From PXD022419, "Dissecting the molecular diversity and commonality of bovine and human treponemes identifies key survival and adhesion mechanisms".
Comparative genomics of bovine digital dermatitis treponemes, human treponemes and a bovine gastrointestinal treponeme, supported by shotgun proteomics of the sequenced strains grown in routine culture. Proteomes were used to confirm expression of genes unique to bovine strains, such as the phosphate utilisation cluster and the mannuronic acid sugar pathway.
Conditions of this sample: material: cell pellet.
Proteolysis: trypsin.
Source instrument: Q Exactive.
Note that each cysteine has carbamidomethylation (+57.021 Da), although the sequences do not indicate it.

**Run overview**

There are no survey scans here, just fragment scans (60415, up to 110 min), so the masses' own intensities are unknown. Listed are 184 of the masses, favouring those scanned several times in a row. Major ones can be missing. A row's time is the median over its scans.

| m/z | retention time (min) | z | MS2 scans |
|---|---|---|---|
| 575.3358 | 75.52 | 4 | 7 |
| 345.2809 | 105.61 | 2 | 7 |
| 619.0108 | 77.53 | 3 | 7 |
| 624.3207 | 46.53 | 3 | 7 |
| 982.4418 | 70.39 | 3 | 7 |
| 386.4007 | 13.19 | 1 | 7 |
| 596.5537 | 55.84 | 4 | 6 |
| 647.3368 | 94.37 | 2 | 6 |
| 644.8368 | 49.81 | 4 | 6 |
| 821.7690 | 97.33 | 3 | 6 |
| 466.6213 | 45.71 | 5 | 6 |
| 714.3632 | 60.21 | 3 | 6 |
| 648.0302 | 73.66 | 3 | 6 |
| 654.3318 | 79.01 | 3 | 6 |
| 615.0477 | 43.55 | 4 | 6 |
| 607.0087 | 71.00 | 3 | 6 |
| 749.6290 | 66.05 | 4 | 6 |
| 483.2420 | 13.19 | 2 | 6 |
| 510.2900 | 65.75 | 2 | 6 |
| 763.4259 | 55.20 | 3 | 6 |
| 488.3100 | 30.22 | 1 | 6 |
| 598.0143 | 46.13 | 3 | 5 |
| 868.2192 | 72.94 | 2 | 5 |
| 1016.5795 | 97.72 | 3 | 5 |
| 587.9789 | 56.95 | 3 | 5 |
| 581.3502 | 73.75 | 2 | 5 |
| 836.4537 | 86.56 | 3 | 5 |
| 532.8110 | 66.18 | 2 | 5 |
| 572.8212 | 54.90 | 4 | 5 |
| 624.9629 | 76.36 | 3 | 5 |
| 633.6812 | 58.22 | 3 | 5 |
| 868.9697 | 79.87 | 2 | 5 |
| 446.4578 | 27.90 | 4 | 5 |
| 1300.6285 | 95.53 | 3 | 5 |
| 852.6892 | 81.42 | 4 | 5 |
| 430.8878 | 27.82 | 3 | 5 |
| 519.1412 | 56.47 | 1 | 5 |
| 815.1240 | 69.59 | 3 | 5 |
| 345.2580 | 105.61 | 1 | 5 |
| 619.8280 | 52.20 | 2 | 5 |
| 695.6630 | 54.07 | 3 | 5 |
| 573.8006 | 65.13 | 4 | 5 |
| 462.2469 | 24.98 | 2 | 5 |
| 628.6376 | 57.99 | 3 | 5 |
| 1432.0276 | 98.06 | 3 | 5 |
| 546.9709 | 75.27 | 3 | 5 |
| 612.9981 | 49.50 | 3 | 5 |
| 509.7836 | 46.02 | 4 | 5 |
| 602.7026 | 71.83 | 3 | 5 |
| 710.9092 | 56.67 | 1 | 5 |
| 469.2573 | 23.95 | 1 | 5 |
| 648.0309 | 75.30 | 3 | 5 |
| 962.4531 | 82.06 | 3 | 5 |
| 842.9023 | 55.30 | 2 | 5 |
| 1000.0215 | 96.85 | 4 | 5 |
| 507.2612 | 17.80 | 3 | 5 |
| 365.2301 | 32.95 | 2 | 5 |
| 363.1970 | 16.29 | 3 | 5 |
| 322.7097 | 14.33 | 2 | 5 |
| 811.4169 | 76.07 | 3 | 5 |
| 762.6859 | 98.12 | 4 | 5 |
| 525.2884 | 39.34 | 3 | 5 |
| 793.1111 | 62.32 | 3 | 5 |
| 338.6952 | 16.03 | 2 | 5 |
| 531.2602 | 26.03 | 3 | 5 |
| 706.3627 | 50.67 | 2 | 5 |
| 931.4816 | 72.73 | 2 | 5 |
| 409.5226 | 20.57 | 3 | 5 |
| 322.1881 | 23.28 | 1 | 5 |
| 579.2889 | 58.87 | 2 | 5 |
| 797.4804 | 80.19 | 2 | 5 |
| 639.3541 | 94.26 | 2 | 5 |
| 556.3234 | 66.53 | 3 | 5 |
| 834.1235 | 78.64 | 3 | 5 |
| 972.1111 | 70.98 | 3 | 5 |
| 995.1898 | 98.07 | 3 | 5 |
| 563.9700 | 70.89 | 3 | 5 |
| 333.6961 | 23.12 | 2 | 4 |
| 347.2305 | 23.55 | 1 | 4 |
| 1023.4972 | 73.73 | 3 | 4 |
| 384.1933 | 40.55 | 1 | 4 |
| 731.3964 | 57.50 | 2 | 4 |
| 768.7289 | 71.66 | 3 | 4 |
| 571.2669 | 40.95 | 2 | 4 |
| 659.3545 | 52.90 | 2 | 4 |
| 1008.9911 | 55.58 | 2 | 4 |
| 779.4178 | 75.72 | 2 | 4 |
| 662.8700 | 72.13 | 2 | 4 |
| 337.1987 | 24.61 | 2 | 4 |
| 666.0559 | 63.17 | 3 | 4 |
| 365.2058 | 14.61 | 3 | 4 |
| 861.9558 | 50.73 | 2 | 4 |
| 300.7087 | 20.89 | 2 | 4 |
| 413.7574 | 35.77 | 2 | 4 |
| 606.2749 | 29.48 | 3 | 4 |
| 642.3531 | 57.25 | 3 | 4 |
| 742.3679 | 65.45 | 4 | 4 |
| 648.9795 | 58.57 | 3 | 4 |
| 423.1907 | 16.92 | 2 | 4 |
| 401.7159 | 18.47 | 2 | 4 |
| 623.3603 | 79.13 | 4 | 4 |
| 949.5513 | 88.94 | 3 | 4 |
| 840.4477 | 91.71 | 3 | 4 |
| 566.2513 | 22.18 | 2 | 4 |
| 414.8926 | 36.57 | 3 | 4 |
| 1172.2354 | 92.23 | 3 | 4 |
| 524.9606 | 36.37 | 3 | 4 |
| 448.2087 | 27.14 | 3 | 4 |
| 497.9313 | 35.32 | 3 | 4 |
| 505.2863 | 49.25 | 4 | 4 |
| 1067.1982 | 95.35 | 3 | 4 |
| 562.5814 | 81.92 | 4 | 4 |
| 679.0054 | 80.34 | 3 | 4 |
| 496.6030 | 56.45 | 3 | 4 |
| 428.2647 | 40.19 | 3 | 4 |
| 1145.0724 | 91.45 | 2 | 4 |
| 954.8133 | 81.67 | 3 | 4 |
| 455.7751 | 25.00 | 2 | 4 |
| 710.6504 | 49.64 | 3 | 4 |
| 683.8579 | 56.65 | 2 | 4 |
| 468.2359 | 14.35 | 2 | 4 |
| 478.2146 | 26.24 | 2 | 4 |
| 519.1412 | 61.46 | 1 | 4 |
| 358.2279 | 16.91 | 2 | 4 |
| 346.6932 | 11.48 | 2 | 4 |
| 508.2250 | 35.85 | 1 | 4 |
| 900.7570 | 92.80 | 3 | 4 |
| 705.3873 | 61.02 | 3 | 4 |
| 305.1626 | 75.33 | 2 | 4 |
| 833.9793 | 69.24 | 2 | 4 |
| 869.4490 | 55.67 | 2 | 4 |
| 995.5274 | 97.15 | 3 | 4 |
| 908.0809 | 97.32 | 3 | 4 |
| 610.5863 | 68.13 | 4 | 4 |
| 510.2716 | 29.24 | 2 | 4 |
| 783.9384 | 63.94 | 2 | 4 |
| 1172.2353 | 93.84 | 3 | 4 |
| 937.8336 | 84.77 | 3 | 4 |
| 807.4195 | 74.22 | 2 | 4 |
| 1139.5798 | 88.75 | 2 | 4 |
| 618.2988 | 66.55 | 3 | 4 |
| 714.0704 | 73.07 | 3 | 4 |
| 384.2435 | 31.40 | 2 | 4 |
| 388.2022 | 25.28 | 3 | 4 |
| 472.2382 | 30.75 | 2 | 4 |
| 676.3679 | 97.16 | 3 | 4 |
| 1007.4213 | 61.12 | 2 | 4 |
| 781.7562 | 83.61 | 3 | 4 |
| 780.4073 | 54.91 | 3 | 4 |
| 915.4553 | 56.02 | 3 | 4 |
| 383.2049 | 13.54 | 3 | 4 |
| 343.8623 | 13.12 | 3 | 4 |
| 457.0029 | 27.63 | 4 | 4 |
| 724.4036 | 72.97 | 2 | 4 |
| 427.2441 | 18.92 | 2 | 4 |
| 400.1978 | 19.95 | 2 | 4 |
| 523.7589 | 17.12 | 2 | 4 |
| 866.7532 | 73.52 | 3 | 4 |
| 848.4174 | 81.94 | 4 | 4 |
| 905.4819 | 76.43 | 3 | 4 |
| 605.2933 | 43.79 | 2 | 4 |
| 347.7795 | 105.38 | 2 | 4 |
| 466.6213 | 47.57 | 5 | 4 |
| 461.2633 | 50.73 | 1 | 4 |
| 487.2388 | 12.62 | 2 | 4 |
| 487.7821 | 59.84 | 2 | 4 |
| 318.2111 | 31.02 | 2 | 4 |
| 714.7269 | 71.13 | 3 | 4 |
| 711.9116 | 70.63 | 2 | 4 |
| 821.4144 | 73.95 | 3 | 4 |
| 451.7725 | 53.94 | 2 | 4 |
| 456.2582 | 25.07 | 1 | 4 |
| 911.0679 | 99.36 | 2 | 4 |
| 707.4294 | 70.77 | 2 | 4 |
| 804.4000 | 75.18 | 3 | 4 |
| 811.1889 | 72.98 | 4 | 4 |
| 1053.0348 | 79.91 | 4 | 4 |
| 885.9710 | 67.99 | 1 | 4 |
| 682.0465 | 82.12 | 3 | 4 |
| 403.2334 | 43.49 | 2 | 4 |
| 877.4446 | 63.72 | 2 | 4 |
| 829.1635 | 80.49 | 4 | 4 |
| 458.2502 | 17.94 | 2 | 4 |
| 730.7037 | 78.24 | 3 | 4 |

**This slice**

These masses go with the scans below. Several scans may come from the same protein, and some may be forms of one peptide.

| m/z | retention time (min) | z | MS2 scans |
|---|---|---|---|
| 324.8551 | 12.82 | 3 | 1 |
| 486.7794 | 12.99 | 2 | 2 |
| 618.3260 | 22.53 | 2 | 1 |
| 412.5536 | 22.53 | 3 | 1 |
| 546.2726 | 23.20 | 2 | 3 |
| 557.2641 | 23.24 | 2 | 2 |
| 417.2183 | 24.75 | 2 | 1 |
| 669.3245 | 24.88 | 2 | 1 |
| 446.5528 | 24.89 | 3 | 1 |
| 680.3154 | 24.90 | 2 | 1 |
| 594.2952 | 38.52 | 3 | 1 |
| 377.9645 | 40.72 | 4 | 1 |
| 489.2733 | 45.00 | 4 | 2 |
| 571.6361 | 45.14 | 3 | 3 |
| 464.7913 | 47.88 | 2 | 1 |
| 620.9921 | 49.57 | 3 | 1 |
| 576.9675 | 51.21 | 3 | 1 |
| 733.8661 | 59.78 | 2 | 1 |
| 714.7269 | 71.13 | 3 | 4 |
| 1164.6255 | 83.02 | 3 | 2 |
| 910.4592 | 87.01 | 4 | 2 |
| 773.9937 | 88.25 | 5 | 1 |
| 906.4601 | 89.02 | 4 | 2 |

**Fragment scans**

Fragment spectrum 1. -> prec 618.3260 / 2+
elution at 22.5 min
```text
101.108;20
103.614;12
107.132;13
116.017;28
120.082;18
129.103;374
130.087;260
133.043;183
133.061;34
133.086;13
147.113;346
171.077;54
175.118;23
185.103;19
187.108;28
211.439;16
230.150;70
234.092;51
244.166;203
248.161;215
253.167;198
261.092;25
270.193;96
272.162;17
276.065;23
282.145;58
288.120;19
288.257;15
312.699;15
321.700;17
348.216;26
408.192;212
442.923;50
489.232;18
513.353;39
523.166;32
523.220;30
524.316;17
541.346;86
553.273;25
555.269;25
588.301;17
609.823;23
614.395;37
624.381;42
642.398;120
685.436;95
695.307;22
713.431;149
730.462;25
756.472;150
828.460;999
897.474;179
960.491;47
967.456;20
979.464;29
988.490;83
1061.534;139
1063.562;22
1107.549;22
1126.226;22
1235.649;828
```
Peaks accounted for:
y1: 147.113
y2: 248.161
y3: 408.192
y4: 523.220
y6: 695.307
b2: 270.193
b5: 541.346
b6: 642.398
b6++: 321.700
b7: 713.431
b8: 828.460
b9: 988.490
y1-H2O: 129.103
y1-NH3: 130.087
y2-H2O: 230.150
y10-NH3++: 553.273
b2-NH3: 253.167
b5-NH3: 524.316
b6-H2O: 624.381
b6-H2O++: 312.699
b7-H2O++: 348.216
a5: 513.353
a7: 685.436
a9: 960.491
prec: 1235.649
int TGL: 272.162
int DC: 276.065
int TAD: 288.120
imm K: 101.108
imm C(cam): 133.043
Interpretation: LRTGLTADCTK (prob. 99%)
From: Electron transfer flavoprotein subunit alpha (etfA, A0A0B7GWC8, Treponema phagedenis)

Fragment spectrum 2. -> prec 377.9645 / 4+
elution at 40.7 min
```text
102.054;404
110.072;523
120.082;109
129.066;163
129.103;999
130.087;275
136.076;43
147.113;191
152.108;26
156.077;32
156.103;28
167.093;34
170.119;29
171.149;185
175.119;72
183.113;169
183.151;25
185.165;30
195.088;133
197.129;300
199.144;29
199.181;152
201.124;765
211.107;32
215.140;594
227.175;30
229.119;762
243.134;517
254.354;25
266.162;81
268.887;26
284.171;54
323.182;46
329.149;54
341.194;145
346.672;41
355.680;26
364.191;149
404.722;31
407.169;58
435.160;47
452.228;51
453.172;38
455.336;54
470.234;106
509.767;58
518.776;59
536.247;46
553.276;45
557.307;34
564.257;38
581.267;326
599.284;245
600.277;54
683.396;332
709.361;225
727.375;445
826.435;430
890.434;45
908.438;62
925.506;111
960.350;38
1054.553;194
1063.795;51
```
Peaks accounted for:
y1: 147.113
y2: 284.171
y3: 341.194
y4: 470.234
y5: 599.284
y6: 727.375
y6++: 364.191
y7: 826.435
y8: 925.506
y9: 1054.553
b2: 229.119
b6: 683.396
y1-H2O: 129.103
y1-NH3: 130.087
y2-H2O: 266.162
y3-H2O: 323.182
y4-H2O: 452.228
y5-H2O: 581.267
y6-H2O: 709.361
y6-NH3++: 355.680
y7-H2O++: 404.722
y9-H2O++: 518.776
b2-H2O: 211.107
a2: 201.124
int GH-CO: 167.093
int VV-CO: 171.149
int GH: 195.088
int VV: 199.144
int IL-CO: 199.181
int EI-CO: 215.140
int IL: 227.175
int EI: 243.134
int EEGH: 453.172
imm E: 102.054
imm H: 110.072
Interpretation: VEILEVVKEEGHK (prob. 99%)
From: Electron transfer flavoprotein subunit alpha (etfA, A0A0B7GWC8, Treponema phagedenis)

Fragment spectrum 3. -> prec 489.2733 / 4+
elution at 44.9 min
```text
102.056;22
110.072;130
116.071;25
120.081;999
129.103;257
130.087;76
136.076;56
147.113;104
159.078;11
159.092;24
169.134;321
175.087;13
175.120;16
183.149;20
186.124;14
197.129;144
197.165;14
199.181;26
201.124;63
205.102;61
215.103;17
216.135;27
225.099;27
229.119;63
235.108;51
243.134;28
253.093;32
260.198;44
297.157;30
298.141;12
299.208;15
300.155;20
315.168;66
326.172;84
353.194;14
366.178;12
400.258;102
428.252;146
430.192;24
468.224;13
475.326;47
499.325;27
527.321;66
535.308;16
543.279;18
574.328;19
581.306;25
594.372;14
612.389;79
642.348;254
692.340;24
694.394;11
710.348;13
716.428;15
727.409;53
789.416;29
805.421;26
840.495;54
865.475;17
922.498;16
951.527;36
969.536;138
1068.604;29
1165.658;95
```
Peaks accounted for:
y1: 147.113
y2: 260.198
y4: 475.326
y5: 612.389
y6: 727.409
y7: 840.495
y8: 969.536
y9: 1068.604
y10: 1165.658
b2: 186.124
b3: 315.168
b4: 428.252
b5: 527.321
b6: 642.348
b7: 789.416
y1-H2O: 129.103
y1-NH3: 130.087
y5-H2O: 594.372
y8-H2O: 951.527
y10-H2O++: 574.328
b3-H2O: 297.157
b3-NH3: 298.141
a4: 400.258
a5: 499.325
int PV-CO: 169.134
int PV: 197.129
int VE-CO: 201.124
int VD: 215.103
int SK: 216.135
int HS: 225.099
int VE: 229.119
int EI: 243.134
int DH: 253.093
int GEI: 300.155
int PVE: 326.172
int HSK: 353.194
int IDH: 366.178
int DHSK: 468.224
imm E: 102.056
imm H: 110.072
imm F: 120.081
Interpretation: KGEIVDFPVEIDHSKLK (prob. 99%)
From: Electron transfer flavoprotein subunit alpha (etfA, A0A0B7GWC8, Treponema phagedenis)

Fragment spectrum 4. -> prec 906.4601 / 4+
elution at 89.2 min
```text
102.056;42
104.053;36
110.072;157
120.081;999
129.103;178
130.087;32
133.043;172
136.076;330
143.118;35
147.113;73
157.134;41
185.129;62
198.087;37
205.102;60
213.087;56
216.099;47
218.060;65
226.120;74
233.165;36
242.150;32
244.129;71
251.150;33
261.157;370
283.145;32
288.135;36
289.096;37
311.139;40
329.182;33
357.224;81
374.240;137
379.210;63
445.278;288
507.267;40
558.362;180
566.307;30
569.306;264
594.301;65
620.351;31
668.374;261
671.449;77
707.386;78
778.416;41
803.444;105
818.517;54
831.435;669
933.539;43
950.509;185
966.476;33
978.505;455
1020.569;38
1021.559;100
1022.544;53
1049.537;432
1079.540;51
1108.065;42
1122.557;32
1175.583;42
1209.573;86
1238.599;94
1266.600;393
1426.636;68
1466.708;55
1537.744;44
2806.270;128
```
Peaks accounted for:
y1: 147.113
y2: 261.157
y3: 374.240
y4: 445.278
y5: 558.362
y6: 671.449
y7: 818.517
y8: 933.539
y9: 1020.569
y14: 1537.744
y21++: 1122.557
b3: 357.224
b5: 569.306
b6: 668.374
b7: 831.435
b8: 978.505
b9: 1049.537
b10: 1209.573
b11: 1266.600
b13: 1466.708
y1-H2O: 129.103
y1-NH3: 130.087
y2-NH3: 244.129
y10-H2O++: 566.307
a7: 803.444
a8: 950.509
a11: 1238.599
int AI-CO: 157.134
int AI: 185.129
int SGA-H2O: 198.087
int PD: 213.087
int SGA: 216.099
int CG: 218.060
int IQ: 242.150
int HL: 251.150
int YF-CO: 283.145
int ACG: 289.096
int YF: 311.139
int ISGA: 329.182
int IQH: 379.210
imm E: 102.056
imm M: 104.053
imm H: 110.072
imm F: 120.081
imm C(cam): 133.043
imm Y: 136.076
Interpretation: TVRPDVYFACGISGAIQHLAGMEESDFIIAINK (prob. 99%)
From: Electron transfer flavoprotein subunit alpha (etfA, A0A0B7GWC8, Treponema phagedenis)

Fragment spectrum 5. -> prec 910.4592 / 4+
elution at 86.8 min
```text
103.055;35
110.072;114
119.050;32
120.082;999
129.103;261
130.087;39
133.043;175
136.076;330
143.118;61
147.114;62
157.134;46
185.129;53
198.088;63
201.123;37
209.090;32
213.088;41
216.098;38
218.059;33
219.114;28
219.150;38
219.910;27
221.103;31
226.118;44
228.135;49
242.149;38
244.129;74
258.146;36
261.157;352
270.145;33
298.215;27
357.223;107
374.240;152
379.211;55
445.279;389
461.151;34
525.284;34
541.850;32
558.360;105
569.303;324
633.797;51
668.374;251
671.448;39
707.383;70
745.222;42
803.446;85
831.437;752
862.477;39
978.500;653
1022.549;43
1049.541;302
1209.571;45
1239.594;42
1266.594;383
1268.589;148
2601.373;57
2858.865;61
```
Compared with scan 4, the neutral mass is about 16.00 Da heavier. Shared peaks include scan 4's b10, b11, y1, y2, y3, y4, y5 and y6.
Peaks accounted for:
y1: 147.114
y2: 261.157
y3: 374.240
y4: 445.279
y5: 558.360
y6: 671.448
b2: 201.123
b3: 357.223
b5: 569.303
b6: 668.374
b7: 831.437
b8: 978.500
b9: 1049.541
b9++: 525.284
b10: 1209.571
b11: 1266.594
b11++: 633.797
y1-H2O: 129.103
y1-NH3: 130.087
y2-NH3: 244.129
a7: 803.446
int AI-CO: 157.134
int AI: 185.129
int SGA-H2O: 198.088
int PD: 213.088
int SGA: 216.098
int CG: 218.059
int FA: 219.114
int IN: 228.135
int IQ: 242.149
int GIS: 258.146
int IIA: 298.215
int IQH: 379.211
int EESD: 461.151
imm H: 110.072
imm F: 120.082
imm C(cam): 133.043
imm Y: 136.076
Interpretation: TVRPDVYFACGISGAIQHLAGM[+15.9949]EESDFIIAINK (prob. 90%)
From: Electron transfer flavoprotein subunit alpha (etfA, A0A0B7GWC8, Treponema phagedenis)

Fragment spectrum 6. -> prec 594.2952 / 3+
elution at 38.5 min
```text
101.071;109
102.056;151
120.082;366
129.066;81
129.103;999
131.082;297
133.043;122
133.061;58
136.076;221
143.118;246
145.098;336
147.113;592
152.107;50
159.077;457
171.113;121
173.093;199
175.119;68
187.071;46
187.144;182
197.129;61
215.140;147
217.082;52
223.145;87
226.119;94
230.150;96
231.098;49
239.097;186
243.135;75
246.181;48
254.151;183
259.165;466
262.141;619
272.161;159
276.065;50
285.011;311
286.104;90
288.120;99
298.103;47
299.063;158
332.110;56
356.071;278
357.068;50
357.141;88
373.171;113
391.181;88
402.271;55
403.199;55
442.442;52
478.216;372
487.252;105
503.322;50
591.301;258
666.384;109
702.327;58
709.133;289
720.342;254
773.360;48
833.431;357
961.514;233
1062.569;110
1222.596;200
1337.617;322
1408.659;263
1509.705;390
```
Peaks accounted for:
y1: 147.113
y2: 262.141
y3: 391.181
y4: 478.216
y5: 591.301
y6: 720.342
y7: 833.431
y8: 961.514
y9: 1062.569
y10: 1222.596
y11: 1337.617
y12: 1408.659
y13: 1509.705
b2: 159.077
b3: 272.161
y1-H2O: 129.103
y3-H2O: 373.171
y4-NH3++: 231.098
y6-H2O: 702.327
b3-H2O: 254.151
a2: 131.082
int GL-CO: 143.118
int TA-CO: 145.098
int GL: 171.113
int TA: 173.093
int AD: 187.071
int LT-CO: 187.144
int LT-H2O: 197.129
int LT: 215.140
int SE: 217.082
int TK: 230.150
int LE: 243.135
int DC: 276.065
int TAD: 288.120
int SED: 332.110
imm E: 102.056
imm C(cam): 133.043
Interpretation: TGLTADCTKLEISEDK (prob. 99%)
From: Electron transfer flavoprotein subunit alpha (etfA, A0A0B7GWC8, Treponema phagedenis)

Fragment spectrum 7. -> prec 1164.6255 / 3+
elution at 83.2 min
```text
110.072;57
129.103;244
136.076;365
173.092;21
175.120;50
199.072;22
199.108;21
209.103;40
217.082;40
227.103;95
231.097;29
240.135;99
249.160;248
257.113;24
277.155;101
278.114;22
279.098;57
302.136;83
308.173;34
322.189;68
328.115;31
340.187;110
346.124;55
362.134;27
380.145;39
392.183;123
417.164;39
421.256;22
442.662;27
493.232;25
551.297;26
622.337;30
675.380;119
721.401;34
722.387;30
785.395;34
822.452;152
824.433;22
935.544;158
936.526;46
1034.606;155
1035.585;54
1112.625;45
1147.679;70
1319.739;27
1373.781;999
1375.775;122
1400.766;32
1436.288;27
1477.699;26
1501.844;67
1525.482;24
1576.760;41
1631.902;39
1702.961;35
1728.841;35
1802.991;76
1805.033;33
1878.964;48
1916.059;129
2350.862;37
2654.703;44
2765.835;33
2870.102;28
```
Peaks accounted for:
y1: 175.120
y7: 675.380
y8: 822.452
y9: 935.544
y10: 1034.606
y11: 1147.679
y13: 1373.781
y14: 1501.844
y17: 1802.991
y18: 1916.059
b2: 277.155
b3: 392.183
b4: 493.232
b13: 1477.699
b14: 1576.760
a2: 249.160
int TA: 173.092
int DT-H2O: 199.072
int PE-CO: 199.108
int HA: 209.103
int DT: 217.082
int PE: 227.103
int TE: 231.097
int YD: 279.098
int TEA: 302.136
int HAV: 308.173
int ALH: 322.189
int DTE-H2O: 328.115
int PEI: 340.187
int DTE: 346.124
int YDT-H2O: 362.134
int YDT: 380.145
int DTEA: 417.164
int LHAV: 421.256
imm H: 110.072
imm Y: 136.076
Interpretation: LYDTEAYTQALHAVITAEKPEIVLFGATTLGR (prob. 90%)
From: Electron transfer flavoprotein subunit alpha (etfA, A0A0B7GWC8, Treponema phagedenis)

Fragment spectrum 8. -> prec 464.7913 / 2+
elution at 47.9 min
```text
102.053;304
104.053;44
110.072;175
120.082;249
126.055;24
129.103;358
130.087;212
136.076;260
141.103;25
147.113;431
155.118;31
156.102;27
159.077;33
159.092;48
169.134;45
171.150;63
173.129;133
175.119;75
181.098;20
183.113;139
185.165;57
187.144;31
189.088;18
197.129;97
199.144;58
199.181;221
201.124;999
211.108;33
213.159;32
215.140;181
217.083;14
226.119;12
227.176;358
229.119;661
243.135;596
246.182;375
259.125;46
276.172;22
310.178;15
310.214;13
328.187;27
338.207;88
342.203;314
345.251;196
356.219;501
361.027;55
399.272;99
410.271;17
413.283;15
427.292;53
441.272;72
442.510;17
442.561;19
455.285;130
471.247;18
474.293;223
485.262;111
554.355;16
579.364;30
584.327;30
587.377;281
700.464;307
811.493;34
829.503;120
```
Against scan 2, this peptide measures about 580.26 Da lighter. The peaks in common include scan 2's b2 and y1. Moved by the same mass: that scan's y7 to 246.182 (y2 here), y8 to 345.251 (y3 here), y9 to 474.293 (y4 here).
Peaks accounted for:
y1: 147.113
y2: 246.182
y3: 345.251
y4: 474.293
y5: 587.377
y6: 700.464
y7: 829.503
b2: 229.119
b3: 342.203
b4: 455.285
b5: 584.327
y1-H2O: 129.103
y1-NH3: 130.087
y7-H2O: 811.493
b2-H2O: 211.108
a2: 201.124
a4: 427.292
int VV-CO: 171.150
int VV: 199.144
int IL-CO: 199.181
int EI-CO: 215.140
int IL: 227.176
int EI: 243.135
int EVV-H2O: 310.178
int EVV: 328.187
int EIL-H2O: 338.207
int EIL: 356.219
int LEVV: 441.272
int EILE: 485.262
Interpretation: VEILEVVK (prob. 99%)
From: Electron transfer flavoprotein subunit alpha (etfA, A0A0B7GWC8, Treponema phagedenis)

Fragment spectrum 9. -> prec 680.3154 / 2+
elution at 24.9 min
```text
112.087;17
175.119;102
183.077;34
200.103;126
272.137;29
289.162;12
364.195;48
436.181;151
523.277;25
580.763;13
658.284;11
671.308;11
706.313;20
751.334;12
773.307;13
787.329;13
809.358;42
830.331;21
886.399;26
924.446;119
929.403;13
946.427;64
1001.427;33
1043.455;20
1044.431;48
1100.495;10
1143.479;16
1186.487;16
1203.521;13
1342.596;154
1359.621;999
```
Peaks accounted for:
y1: 175.119
y2: 289.162
y4: 523.277
y8: 924.446
y10++: 580.763
b2: 200.103
b4: 436.181
b7: 706.313
y2-NH3: 272.137
y6-NH3: 751.334
y9-H2O: 1043.455
y9-NH3: 1044.431
b2-NH3: 183.077
prec-H2O++: 671.308
prec: 1359.621
imm R-NH3: 112.087
Interpretation: AQVDVGNMPHNR, carrying a sodium ion in place of a proton (+21.982 Da) at an undetermined site (prob. 90%)
From: Electron transfer flavoprotein subunit alpha (etfA, A0A0B7GWC8, Treponema phagedenis)

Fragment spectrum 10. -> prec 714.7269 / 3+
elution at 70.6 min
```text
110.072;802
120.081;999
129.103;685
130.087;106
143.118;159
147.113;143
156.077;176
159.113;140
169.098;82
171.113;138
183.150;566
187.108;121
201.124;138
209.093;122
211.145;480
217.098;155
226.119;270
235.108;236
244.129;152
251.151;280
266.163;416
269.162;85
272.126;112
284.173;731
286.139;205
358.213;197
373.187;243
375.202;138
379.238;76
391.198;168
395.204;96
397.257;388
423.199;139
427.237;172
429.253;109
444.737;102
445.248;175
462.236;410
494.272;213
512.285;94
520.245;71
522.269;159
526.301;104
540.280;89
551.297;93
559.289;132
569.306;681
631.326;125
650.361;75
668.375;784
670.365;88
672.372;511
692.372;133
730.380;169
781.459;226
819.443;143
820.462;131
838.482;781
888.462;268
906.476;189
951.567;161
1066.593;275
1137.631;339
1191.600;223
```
Peaks accounted for:
y1: 147.113
y2: 284.173
y3: 397.257
y4: 512.285
y5: 569.306
y6: 668.375
y7: 781.459
y8: 838.482
y9: 951.567
y10: 1066.593
y11: 1137.631
b2: 244.129
b3: 391.198
b4: 462.236
b5: 559.289
b6: 672.372
b7: 819.443
b8: 906.476
b11: 1191.600
y1-H2O: 129.103
y1-NH3: 130.087
y2-H2O: 266.163
y4-H2O: 494.272
y5-H2O: 551.297
y6-H2O: 650.361
b2-H2O: 226.119
b3-H2O: 373.187
b8-H2O: 888.462
b8-H2O++: 444.737
int VA-CO: 143.118
int SV-CO: 159.113
int AP: 169.098
int VA: 171.113
int PI-CO: 183.150
int SV: 187.108
int PI: 211.145
int FS-H2O: 217.098
int FS: 235.108
int LH: 251.151
int VGD: 272.126
int VAD: 286.139
int PIF: 358.213
int GDLH: 423.199
int FAPI: 429.253
int PIFS: 445.248
imm H: 110.072
imm F: 120.081
Interpretation: DKFAPIFSVADLGIVGDLHK (prob. 99%)
From: Electron transfer flavoprotein subunit alpha (etfA, A0A0B7GWC8, Treponema phagedenis)

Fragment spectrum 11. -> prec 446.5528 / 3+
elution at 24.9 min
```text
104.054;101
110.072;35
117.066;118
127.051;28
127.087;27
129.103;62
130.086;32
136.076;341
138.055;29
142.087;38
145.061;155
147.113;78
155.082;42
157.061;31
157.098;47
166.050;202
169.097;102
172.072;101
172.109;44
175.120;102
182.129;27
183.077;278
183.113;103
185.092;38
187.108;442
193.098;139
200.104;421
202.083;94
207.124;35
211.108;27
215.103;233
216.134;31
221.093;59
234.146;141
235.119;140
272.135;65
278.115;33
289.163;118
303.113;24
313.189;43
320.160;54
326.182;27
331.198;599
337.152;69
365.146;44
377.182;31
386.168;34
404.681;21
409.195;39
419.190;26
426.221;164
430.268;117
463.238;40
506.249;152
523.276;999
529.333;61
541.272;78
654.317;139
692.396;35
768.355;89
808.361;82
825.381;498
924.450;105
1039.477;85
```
Relative to scan 9, this peptide measures about 21.98 Da lighter. Shared peaks include that scan's b2, y1, y2, y4 and y8.
Peaks accounted for:
y1: 175.120
y2: 289.163
y3: 426.221
y4: 523.276
y5: 654.317
y6: 768.355
y7: 825.381
y8: 924.450
y9: 1039.477
b2: 200.104
y2-NH3: 272.135
y3-NH3: 409.195
y4-NH3: 506.249
y7-NH3: 808.361
y7-NH3++: 404.681
b2-NH3: 183.077
a2: 172.109
int VG-CO: 129.103
int VG: 157.098
int GN: 172.072
int VD-CO: 187.108
int PH-CO: 207.124
int VD: 215.103
int PH: 235.119
int GNM: 303.113
int DVGN: 386.168
imm M: 104.054
imm H: 110.072
Interpretation: AQVDVGNMPHNR (prob. 99%)
From: Electron transfer flavoprotein subunit alpha (etfA, A0A0B7GWC8, Treponema phagedenis)
Probably mixed in: SGGYVVPSK (2+, m/z 447.24): b2 145.061, y1 147.113, b3 202.083, y2 234.146, y3 331.198, b4 365.146, y4 430.268, y5 529.333, y6 692.396

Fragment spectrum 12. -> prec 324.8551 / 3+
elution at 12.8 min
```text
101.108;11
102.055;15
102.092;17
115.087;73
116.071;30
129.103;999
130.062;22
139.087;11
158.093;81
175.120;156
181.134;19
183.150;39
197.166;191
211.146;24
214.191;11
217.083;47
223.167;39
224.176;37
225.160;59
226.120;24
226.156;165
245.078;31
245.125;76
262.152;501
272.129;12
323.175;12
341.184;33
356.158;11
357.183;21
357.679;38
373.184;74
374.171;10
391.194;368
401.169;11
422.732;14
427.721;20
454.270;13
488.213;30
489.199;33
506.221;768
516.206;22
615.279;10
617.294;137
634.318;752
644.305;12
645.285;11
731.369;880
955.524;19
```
Peaks accounted for:
y1: 175.120
y2: 262.152
y3: 391.194
y4: 506.221
y5: 634.318
y6: 731.369
y7++: 422.732
y1-NH3: 158.093
y2-NH3: 245.125
y3-H2O: 373.184
y3-NH3: 374.171
y4-H2O: 488.213
y4-NH3: 489.199
y5-NH3: 617.294
y6-H2O++: 357.183
y6-NH3++: 357.679
b2-H2O: 224.176
b2-NH3: 225.160
a1: 101.108
a2: 214.191
int LP-CO: 183.150
int LP: 211.146
int ES: 217.083
int PK: 226.156
int DE: 245.078
int PKD: 341.184
int LPKD: 454.270
imm E: 102.055
Interpretation: KLPKDESR (prob. 99%)
From: Electron transfer flavoprotein subunit alpha (etfA, A0A0B7GWC8, Treponema phagedenis)

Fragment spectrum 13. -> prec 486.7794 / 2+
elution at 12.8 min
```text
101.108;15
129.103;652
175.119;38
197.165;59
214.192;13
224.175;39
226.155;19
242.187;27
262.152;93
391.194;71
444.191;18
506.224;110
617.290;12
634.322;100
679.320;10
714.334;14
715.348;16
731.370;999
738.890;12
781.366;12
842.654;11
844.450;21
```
The same neutral mass as scan 12, in a different charge state and at about the same time. The peaks in common include scan 12's y1, y2, y3, y4, y5 and y6.
Peaks accounted for:
y1: 175.119
y2: 262.152
y3: 391.194
y4: 506.224
y5: 634.322
y6: 731.370
y7: 844.450
b2: 242.187
y5-NH3: 617.290
y6-NH3: 714.334
b2-H2O: 224.175
a1: 101.108
a2: 214.192
int PK: 226.155
Interpretation: KLPKDESR (prob. 99%)
From: Electron transfer flavoprotein subunit alpha (etfA, A0A0B7GWC8, Treponema phagedenis)

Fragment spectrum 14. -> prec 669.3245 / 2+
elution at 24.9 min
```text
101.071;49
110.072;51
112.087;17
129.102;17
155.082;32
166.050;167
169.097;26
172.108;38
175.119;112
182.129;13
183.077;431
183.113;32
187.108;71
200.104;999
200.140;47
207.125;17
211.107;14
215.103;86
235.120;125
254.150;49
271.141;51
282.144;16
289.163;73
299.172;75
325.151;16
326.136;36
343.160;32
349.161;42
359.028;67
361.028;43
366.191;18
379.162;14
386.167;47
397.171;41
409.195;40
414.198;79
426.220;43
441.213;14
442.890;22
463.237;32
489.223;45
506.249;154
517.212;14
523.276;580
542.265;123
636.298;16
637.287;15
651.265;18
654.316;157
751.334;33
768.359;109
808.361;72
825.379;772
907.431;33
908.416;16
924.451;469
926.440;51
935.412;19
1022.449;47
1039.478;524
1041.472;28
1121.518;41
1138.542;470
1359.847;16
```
The same neutral mass as scan 11, in a different charge state and at about the same time. Recurring here: that scan's y2, y3, y4, y5, y6, y7, y8 and y9.
Peaks accounted for:
y1: 175.119
y2: 289.163
y3: 426.220
y4: 523.276
y5: 654.316
y6: 768.359
y7: 825.379
y8: 924.451
y9: 1039.478
y10: 1138.542
b2: 200.104
b3: 299.172
b4: 414.198
y3-NH3: 409.195
y4-NH3: 506.249
y5-NH3: 637.287
y6-NH3: 751.334
y7-NH3: 808.361
y8-NH3: 907.431
y9-NH3: 1022.449
y10-NH3: 1121.518
b2-NH3: 183.077
b3-NH3: 282.144
b4-NH3: 397.171
a2: 172.108
int VD-CO: 187.108
int PH-CO: 207.125
int VD: 215.103
int PH: 235.120
int VGN: 271.141
int QVD: 343.160
int PHN: 349.161
int DVGN: 386.167
imm Q: 101.071
imm H: 110.072
imm R-NH3: 112.087
Interpretation: AQVDVGNMPHNR (prob. 99%)
From: Electron transfer flavoprotein subunit alpha (etfA, A0A0B7GWC8, Treponema phagedenis)

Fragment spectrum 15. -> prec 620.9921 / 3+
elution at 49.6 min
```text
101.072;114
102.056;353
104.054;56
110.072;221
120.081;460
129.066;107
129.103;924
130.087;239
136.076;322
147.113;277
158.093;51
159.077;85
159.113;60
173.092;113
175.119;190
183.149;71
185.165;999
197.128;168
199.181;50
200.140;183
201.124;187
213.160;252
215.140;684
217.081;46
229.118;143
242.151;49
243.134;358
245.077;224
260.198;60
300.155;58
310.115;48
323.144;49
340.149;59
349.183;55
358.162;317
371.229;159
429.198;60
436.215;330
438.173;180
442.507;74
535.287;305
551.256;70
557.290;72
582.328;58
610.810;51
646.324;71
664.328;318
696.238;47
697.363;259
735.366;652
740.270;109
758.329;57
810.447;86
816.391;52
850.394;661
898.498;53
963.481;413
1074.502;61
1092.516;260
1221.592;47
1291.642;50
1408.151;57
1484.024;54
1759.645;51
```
Peaks accounted for:
y1: 175.119
y3: 349.183
y4: 436.215
y5: 535.287
y6: 664.328
y7: 735.366
y8: 850.394
y9: 963.481
y10: 1092.516
y11++: 610.810
y12: 1291.642
y12++: 646.324
b2: 213.160
b8: 898.498
y1-NH3: 158.093
y10-H2O: 1074.502
y15-NH3++: 816.391
a2: 185.165
int DLA: 300.155
int LED-H2O: 340.149
int LED: 358.162
int KEI: 371.229
int EDLA: 429.198
imm E: 102.056
Interpretation: VLEDLAKEIN[+0.9840]AEVSSSR (prob. 99%)
From: Electron transfer flavoprotein subunit alpha (etfA, A0A0B7GWC8, Treponema phagedenis)

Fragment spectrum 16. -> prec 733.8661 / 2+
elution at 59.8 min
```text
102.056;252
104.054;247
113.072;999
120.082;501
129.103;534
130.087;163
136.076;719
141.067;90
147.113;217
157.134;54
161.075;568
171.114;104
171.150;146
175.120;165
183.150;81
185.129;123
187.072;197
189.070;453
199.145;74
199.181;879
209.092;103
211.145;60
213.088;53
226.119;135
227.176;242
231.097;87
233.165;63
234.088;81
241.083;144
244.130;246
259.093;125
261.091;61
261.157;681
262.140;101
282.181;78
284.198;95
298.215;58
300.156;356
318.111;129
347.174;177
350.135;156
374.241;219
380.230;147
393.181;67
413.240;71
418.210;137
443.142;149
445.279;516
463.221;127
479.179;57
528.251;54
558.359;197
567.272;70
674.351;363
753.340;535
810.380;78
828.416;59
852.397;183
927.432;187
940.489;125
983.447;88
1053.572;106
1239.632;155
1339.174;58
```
Compared with scan 4, the neutral mass is about 2156.09 Da lighter. Recurring here: scan 4's y1, y2, y3, y4 and y5.
Peaks accounted for:
y1: 147.113
y2: 261.157
y3: 374.241
y4: 445.279
y5: 558.359
b2: 189.070
b3: 318.111
y1-H2O: 129.103
y1-NH3: 130.087
y2-NH3: 244.130
a2: 161.075
int IIA: 298.215
int SDF: 350.135
int SDFI: 463.221
int ESDF: 479.179
imm E: 102.056
imm M: 104.054
imm F: 120.082
Interpretation: GMEESDFIIAINK (prob. 99%)
From: Electron transfer flavoprotein subunit alpha (etfA, A0A0B7GWC8, Treponema phagedenis)

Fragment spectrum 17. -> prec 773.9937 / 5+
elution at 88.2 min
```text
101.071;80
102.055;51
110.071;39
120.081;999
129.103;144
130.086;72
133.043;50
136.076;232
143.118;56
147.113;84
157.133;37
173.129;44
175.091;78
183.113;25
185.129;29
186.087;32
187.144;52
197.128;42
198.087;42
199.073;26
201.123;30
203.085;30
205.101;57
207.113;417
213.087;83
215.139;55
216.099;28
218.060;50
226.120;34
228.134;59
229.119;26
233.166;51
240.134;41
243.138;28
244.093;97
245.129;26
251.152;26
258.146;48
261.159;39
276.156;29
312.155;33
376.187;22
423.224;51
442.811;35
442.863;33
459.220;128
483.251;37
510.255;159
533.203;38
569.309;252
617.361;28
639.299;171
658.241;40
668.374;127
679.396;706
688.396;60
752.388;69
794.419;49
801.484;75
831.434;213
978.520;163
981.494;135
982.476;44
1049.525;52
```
Relative to scan 4, this peptide measures about 243.12 Da heavier. The peaks in common include scan 4's b5, b6, b7, b8 and y1. Shifted by that mass: scan 4's y3 to 617.361 (y5 here), y4 to 688.396 (y6 here), y5 to 801.484 (y7 here).
Peaks accounted for:
y1: 147.113
y5: 617.361
y6: 688.396
y7: 801.484
b2: 201.123
b5: 569.309
b6: 668.374
b7: 831.434
b8: 978.520
y1-H2O: 129.103
y1-NH3: 130.086
y13-H2O++: 752.388
b2-H2O: 183.113
a2: 173.129
int AI-CO: 157.133
int AI: 185.129
int SGA-H2O: 198.087
int PD: 213.087
int SGA: 216.099
int CG: 218.060
int IN: 228.134
int FI-CO: 233.166
int GIS-H2O: 240.134
int HL: 251.152
int GIS: 258.146
int FI: 261.159
int PDV: 312.155
int DFI: 376.187
imm Q: 101.071
imm E: 102.055
imm H: 110.071
imm F: 120.081
imm C(cam): 133.043
imm Y: 136.076
Interpretation: TVRPDVYFACGISGAIQHLAGMEESDFIIAINKDK (prob. 90%)
From: Electron transfer flavoprotein subunit alpha (etfA, A0A0B7GWC8, Treponema phagedenis)
Probably mixed in: MANESFTLSDMLTQLESFEK (3+, m/z 774.36): b2 203.085, y2 276.156, y3 423.224, y4 510.255, b5 533.203, y5 639.299, y8 981.494

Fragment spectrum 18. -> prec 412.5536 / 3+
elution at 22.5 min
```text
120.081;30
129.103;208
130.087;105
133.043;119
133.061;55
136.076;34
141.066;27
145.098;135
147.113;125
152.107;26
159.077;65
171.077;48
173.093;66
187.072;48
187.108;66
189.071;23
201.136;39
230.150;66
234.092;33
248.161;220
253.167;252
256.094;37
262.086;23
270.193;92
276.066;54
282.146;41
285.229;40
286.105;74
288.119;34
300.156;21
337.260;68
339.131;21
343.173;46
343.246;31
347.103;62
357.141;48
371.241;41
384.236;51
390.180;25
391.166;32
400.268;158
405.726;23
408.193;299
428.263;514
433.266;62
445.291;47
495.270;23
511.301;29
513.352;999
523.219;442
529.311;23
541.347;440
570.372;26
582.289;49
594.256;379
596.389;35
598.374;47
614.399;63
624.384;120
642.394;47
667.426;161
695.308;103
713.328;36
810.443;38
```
Same neutral mass as scan 1, in a different charge state and at about the same time. The peaks in common include that scan's b2, b5, b6, y1, y2, y3, y4 and y6.
Peaks accounted for:
y1: 147.113
y2: 248.161
y3: 408.193
y4: 523.219
y5: 594.256
y6: 695.308
b2: 270.193
b3: 371.241
b4: 428.263
b5: 541.347
b6: 642.394
y1-H2O: 129.103
y1-NH3: 130.087
y2-H2O: 230.150
y3-H2O: 390.180
y3-NH3: 391.166
b2-NH3: 253.167
b6-H2O: 624.384
b8-H2O: 810.443
b8-H2O++: 405.726
a3: 343.246
a4: 400.268
a5: 513.352
a6: 614.399
int TG-H2O: 141.066
int TA-CO: 145.098
int TG: 159.077
int TA: 173.093
int AD: 187.072
int CT-CO: 234.092
int CT: 262.086
int DC: 276.066
int TAD: 288.119
int ADC: 347.103
imm C(cam): 133.043
Interpretation: LRTGLTADCTK (prob. 99%)
From: Electron transfer flavoprotein subunit alpha (etfA, A0A0B7GWC8, Treponema phagedenis)

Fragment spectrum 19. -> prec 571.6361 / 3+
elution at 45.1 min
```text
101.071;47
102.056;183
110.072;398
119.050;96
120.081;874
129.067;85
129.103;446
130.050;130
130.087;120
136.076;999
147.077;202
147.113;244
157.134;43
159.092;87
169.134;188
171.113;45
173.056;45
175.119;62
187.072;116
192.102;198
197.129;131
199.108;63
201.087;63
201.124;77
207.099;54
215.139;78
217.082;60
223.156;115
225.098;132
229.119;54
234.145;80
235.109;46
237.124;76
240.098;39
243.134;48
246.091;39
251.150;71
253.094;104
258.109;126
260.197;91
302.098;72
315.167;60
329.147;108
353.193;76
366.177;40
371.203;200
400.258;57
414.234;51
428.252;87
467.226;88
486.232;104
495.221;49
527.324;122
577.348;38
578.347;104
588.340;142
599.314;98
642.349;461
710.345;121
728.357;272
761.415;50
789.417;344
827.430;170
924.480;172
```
Compared with scan 3, this peptide measures about 241.18 Da lighter. The peaks in common include that scan's b3, b4, b5, b6, b7 and y1. Shifted by that mass: that scan's y4 to 234.145 (y2 here), y5 to 371.203 (y3 here), y6 to 486.232 (y4 here), y7 to 599.314 (y5 here), y8 to 728.357 (y6 here).
Peaks accounted for:
y1: 147.113
y2: 234.145
y3: 371.203
y4: 486.232
y5: 599.314
y6: 728.357
y7: 827.430
y8: 924.480
b3: 315.167
b4: 428.252
b5: 527.324
b6: 642.349
b7: 789.417
y1-H2O: 129.103
y1-NH3: 130.087
y3-H2O: 353.193
y4-NH3++: 235.109
y6-H2O: 710.345
a4: 400.258
a7: 761.415
int PV-CO: 169.134
int GE: 187.072
int PV: 197.129
int VE-CO: 201.124
int EI-CO: 215.139
int HS: 225.098
int VE: 229.119
int EI: 243.134
int DH: 253.094
int IDH: 366.177
int EIDH: 495.221
imm E: 102.056
imm H: 110.072
imm F: 120.081
Interpretation: KGEIVDFPVEIDHSK (prob. 99%)
From: Electron transfer flavoprotein subunit alpha (etfA, A0A0B7GWC8, Treponema phagedenis)

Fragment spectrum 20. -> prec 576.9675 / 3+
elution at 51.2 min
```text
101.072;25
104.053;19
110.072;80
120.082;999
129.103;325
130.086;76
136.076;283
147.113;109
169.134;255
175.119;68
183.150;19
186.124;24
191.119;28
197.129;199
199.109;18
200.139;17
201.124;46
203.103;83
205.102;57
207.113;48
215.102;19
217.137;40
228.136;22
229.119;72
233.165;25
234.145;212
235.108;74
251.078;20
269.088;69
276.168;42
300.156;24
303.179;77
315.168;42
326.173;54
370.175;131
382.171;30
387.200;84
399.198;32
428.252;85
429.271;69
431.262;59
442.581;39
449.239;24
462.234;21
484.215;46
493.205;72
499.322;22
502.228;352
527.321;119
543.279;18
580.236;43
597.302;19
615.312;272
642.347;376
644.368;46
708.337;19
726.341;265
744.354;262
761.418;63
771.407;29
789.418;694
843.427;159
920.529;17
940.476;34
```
Compared with scan 19, the neutral mass is about 15.99 Da heavier. The peaks in common include that scan's b3, b4, b5, b6, b7, y1 and y2. Moved by the same mass: scan 19's y3 to 387.200, y4 to 502.228, y5 to 615.312, y6 to 744.354, y7 to 843.427.
Peaks accounted for:
y1: 147.113
y2: 234.145
y3: 387.200
y4: 502.228
y5: 615.312
y6: 744.354
y7: 843.427
y8: 940.476
b2: 186.124
b3: 315.168
b4: 428.252
b5: 527.321
b6: 642.347
b7: 789.418
y1-H2O: 129.103
y1-NH3: 130.086
y3-NH3: 370.175
y4-H2O: 484.215
y5-H2O: 597.302
y6-H2O: 726.341
b7-H2O: 771.407
a5: 499.322
a7: 761.418
int PV-CO: 169.134
int PV: 197.129
int VE-CO: 201.124
int VD: 215.102
int VE: 229.119
int DH[+15.9949]: 269.088
int GEI: 300.156
int PVE: 326.173
int IDH[+15.9949]: 382.171
imm H: 110.072
imm F: 120.082
Interpretation: KGEIVDFPVEIDH[+15.9949]SK (prob. 90%)
From: Electron transfer flavoprotein subunit alpha (etfA, A0A0B7GWC8, Treponema phagedenis)

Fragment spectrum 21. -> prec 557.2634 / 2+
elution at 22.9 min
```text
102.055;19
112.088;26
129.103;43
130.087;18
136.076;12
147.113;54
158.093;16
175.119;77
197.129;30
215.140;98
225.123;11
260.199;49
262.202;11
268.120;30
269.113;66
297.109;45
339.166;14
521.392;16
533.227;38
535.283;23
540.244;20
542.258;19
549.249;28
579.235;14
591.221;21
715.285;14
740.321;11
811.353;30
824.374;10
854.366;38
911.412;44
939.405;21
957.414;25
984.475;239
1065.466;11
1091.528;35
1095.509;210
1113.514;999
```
Peaks accounted for: nothing assigned
Interpretation: no reliable match

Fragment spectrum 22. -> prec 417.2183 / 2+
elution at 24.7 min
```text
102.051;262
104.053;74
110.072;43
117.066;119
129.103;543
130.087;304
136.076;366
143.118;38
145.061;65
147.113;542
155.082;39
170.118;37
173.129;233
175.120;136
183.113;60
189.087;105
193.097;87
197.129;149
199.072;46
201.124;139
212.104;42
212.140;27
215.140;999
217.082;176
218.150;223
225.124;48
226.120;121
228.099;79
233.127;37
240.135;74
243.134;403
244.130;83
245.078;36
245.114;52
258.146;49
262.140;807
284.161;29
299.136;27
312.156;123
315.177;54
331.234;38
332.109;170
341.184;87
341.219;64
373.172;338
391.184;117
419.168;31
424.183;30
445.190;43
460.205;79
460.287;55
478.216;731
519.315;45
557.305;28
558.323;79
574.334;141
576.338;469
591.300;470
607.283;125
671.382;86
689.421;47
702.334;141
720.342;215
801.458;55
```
Relative to scan 6, the neutral mass is about 947.44 Da lighter. The peaks in common include scan 6's y1, y2, y3, y4, y5 and y6.
Peaks accounted for:
y1: 147.113
y2: 262.140
y3: 391.184
y4: 478.216
y5: 591.300
y6: 720.342
b2: 243.134
y1-H2O: 129.103
y1-NH3: 130.087
y2-H2O: 244.130
y2-NH3: 245.114
y3-H2O: 373.172
y4-H2O: 460.205
y6-H2O: 702.334
b2-H2O: 225.124
a2: 215.140
int IS-CO: 173.129
int IS-H2O: 183.113
int SE-CO: 189.087
int SE-H2O: 199.072
int IS: 201.124
int SE: 217.082
int ED: 245.078
int SED: 332.109
int ISED: 445.190
Interpretation: LEISEDK (prob. 99%)
From: Electron transfer flavoprotein subunit alpha (etfA, A0A0B7GWC8, Treponema phagedenis)

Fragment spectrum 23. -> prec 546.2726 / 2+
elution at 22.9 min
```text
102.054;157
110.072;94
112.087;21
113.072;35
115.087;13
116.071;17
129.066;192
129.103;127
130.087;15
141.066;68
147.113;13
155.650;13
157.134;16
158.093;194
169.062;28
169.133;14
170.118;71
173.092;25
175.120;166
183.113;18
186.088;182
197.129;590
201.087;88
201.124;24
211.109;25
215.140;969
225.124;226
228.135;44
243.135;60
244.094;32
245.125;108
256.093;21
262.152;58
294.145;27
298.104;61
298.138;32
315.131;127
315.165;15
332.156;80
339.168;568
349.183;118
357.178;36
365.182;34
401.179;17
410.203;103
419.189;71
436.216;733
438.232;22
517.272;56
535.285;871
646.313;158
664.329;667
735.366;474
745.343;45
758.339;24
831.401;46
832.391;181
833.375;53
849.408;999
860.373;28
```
Compared with scan 15, the neutral mass is about 769.42 Da lighter. Shared peaks include scan 15's y1, y3, y4, y5, y6 and y7.
Peaks accounted for:
y1: 175.120
y2: 262.152
y3: 349.183
y4: 436.216
y5: 535.285
y6: 664.329
y7: 735.366
y8: 849.408
b2: 243.135
b3: 357.178
y1-NH3: 158.093
y2-NH3: 245.125
y3-NH3: 332.156
y4-NH3: 419.189
y5-H2O: 517.272
y6-H2O: 646.313
y8-H2O: 831.401
b2-H2O: 225.124
b3-H2O: 339.168
b4-H2O: 410.203
a1: 102.054
a2: 215.140
int AE-CO: 173.092
int NA: 186.088
int AE: 201.087
int IN: 228.135
int NAE: 315.131
imm R-NH3: 112.087
Interpretation: EINAEVSSSR (prob. 99%)
From: Electron transfer flavoprotein subunit alpha (etfA, A0A0B7GWC8, Treponema phagedenis)

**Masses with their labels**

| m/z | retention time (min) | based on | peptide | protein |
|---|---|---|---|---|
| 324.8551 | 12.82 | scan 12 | KLPKDESR | etfA |
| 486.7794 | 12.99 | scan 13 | KLPKDESR | etfA |
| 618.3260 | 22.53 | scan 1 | LRTGLTADCTK | etfA |
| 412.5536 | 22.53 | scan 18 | LRTGLTADCTK | etfA |
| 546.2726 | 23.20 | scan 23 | EINAEVSSSR | etfA |
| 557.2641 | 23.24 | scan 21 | unassigned | - |
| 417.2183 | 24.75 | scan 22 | LEISEDK | etfA |
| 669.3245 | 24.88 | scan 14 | AQVDVGNMPHNR | etfA |
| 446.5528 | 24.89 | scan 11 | AQVDVGNMPHNR | etfA |
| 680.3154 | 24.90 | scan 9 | AQVDVGNMPHNR with a sodium ion in place of a proton (+21.982 Da) (unlocalised) | etfA |
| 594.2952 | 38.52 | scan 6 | TGLTADCTKLEISEDK | etfA |
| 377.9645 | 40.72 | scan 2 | VEILEVVKEEGHK | etfA |
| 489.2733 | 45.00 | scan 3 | KGEIVDFPVEIDHSKLK | etfA |
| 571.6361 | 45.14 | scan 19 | KGEIVDFPVEIDHSK | etfA |
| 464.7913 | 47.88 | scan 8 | VEILEVVK | etfA |
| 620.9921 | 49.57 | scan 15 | VLEDLAKEIN[+0.9840]AEVSSSR | etfA |
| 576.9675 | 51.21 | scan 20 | KGEIVDFPVEIDH[+15.9949]SK | etfA |
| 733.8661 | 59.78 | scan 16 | GMEESDFIIAINK | etfA |
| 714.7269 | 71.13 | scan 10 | DKFAPIFSVADLGIVGDLHK | etfA |
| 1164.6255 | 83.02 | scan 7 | LYDTEAYTQALHAVITAEKPEIVLFGATTLGR | etfA |
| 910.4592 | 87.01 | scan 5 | TVRPDVYFACGISGAIQHLAGM[+15.9949]EESDFIIAINK | etfA |
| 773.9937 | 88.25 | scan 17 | TVRPDVYFACGISGAIQHLAGMEESDFIIAINKDK | etfA |
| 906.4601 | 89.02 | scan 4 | TVRPDVYFACGISGAIQHLAGMEESDFIIAINK | etfA |

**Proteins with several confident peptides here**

- Scans 1, 2, 3, 4, 5, 6, 7, 8, 9, 10, 11, 12, 13, 14, 15, 16, 17, 18, 19, 20, 22 and 23: 16 peptides of Electron transfer flavoprotein subunit alpha (etfA, A0A0B7GWC8, Treponema phagedenis). These scans cover residues 76-107, 117-134, 170-207, 231-259 and 267-319 of its 335 residues.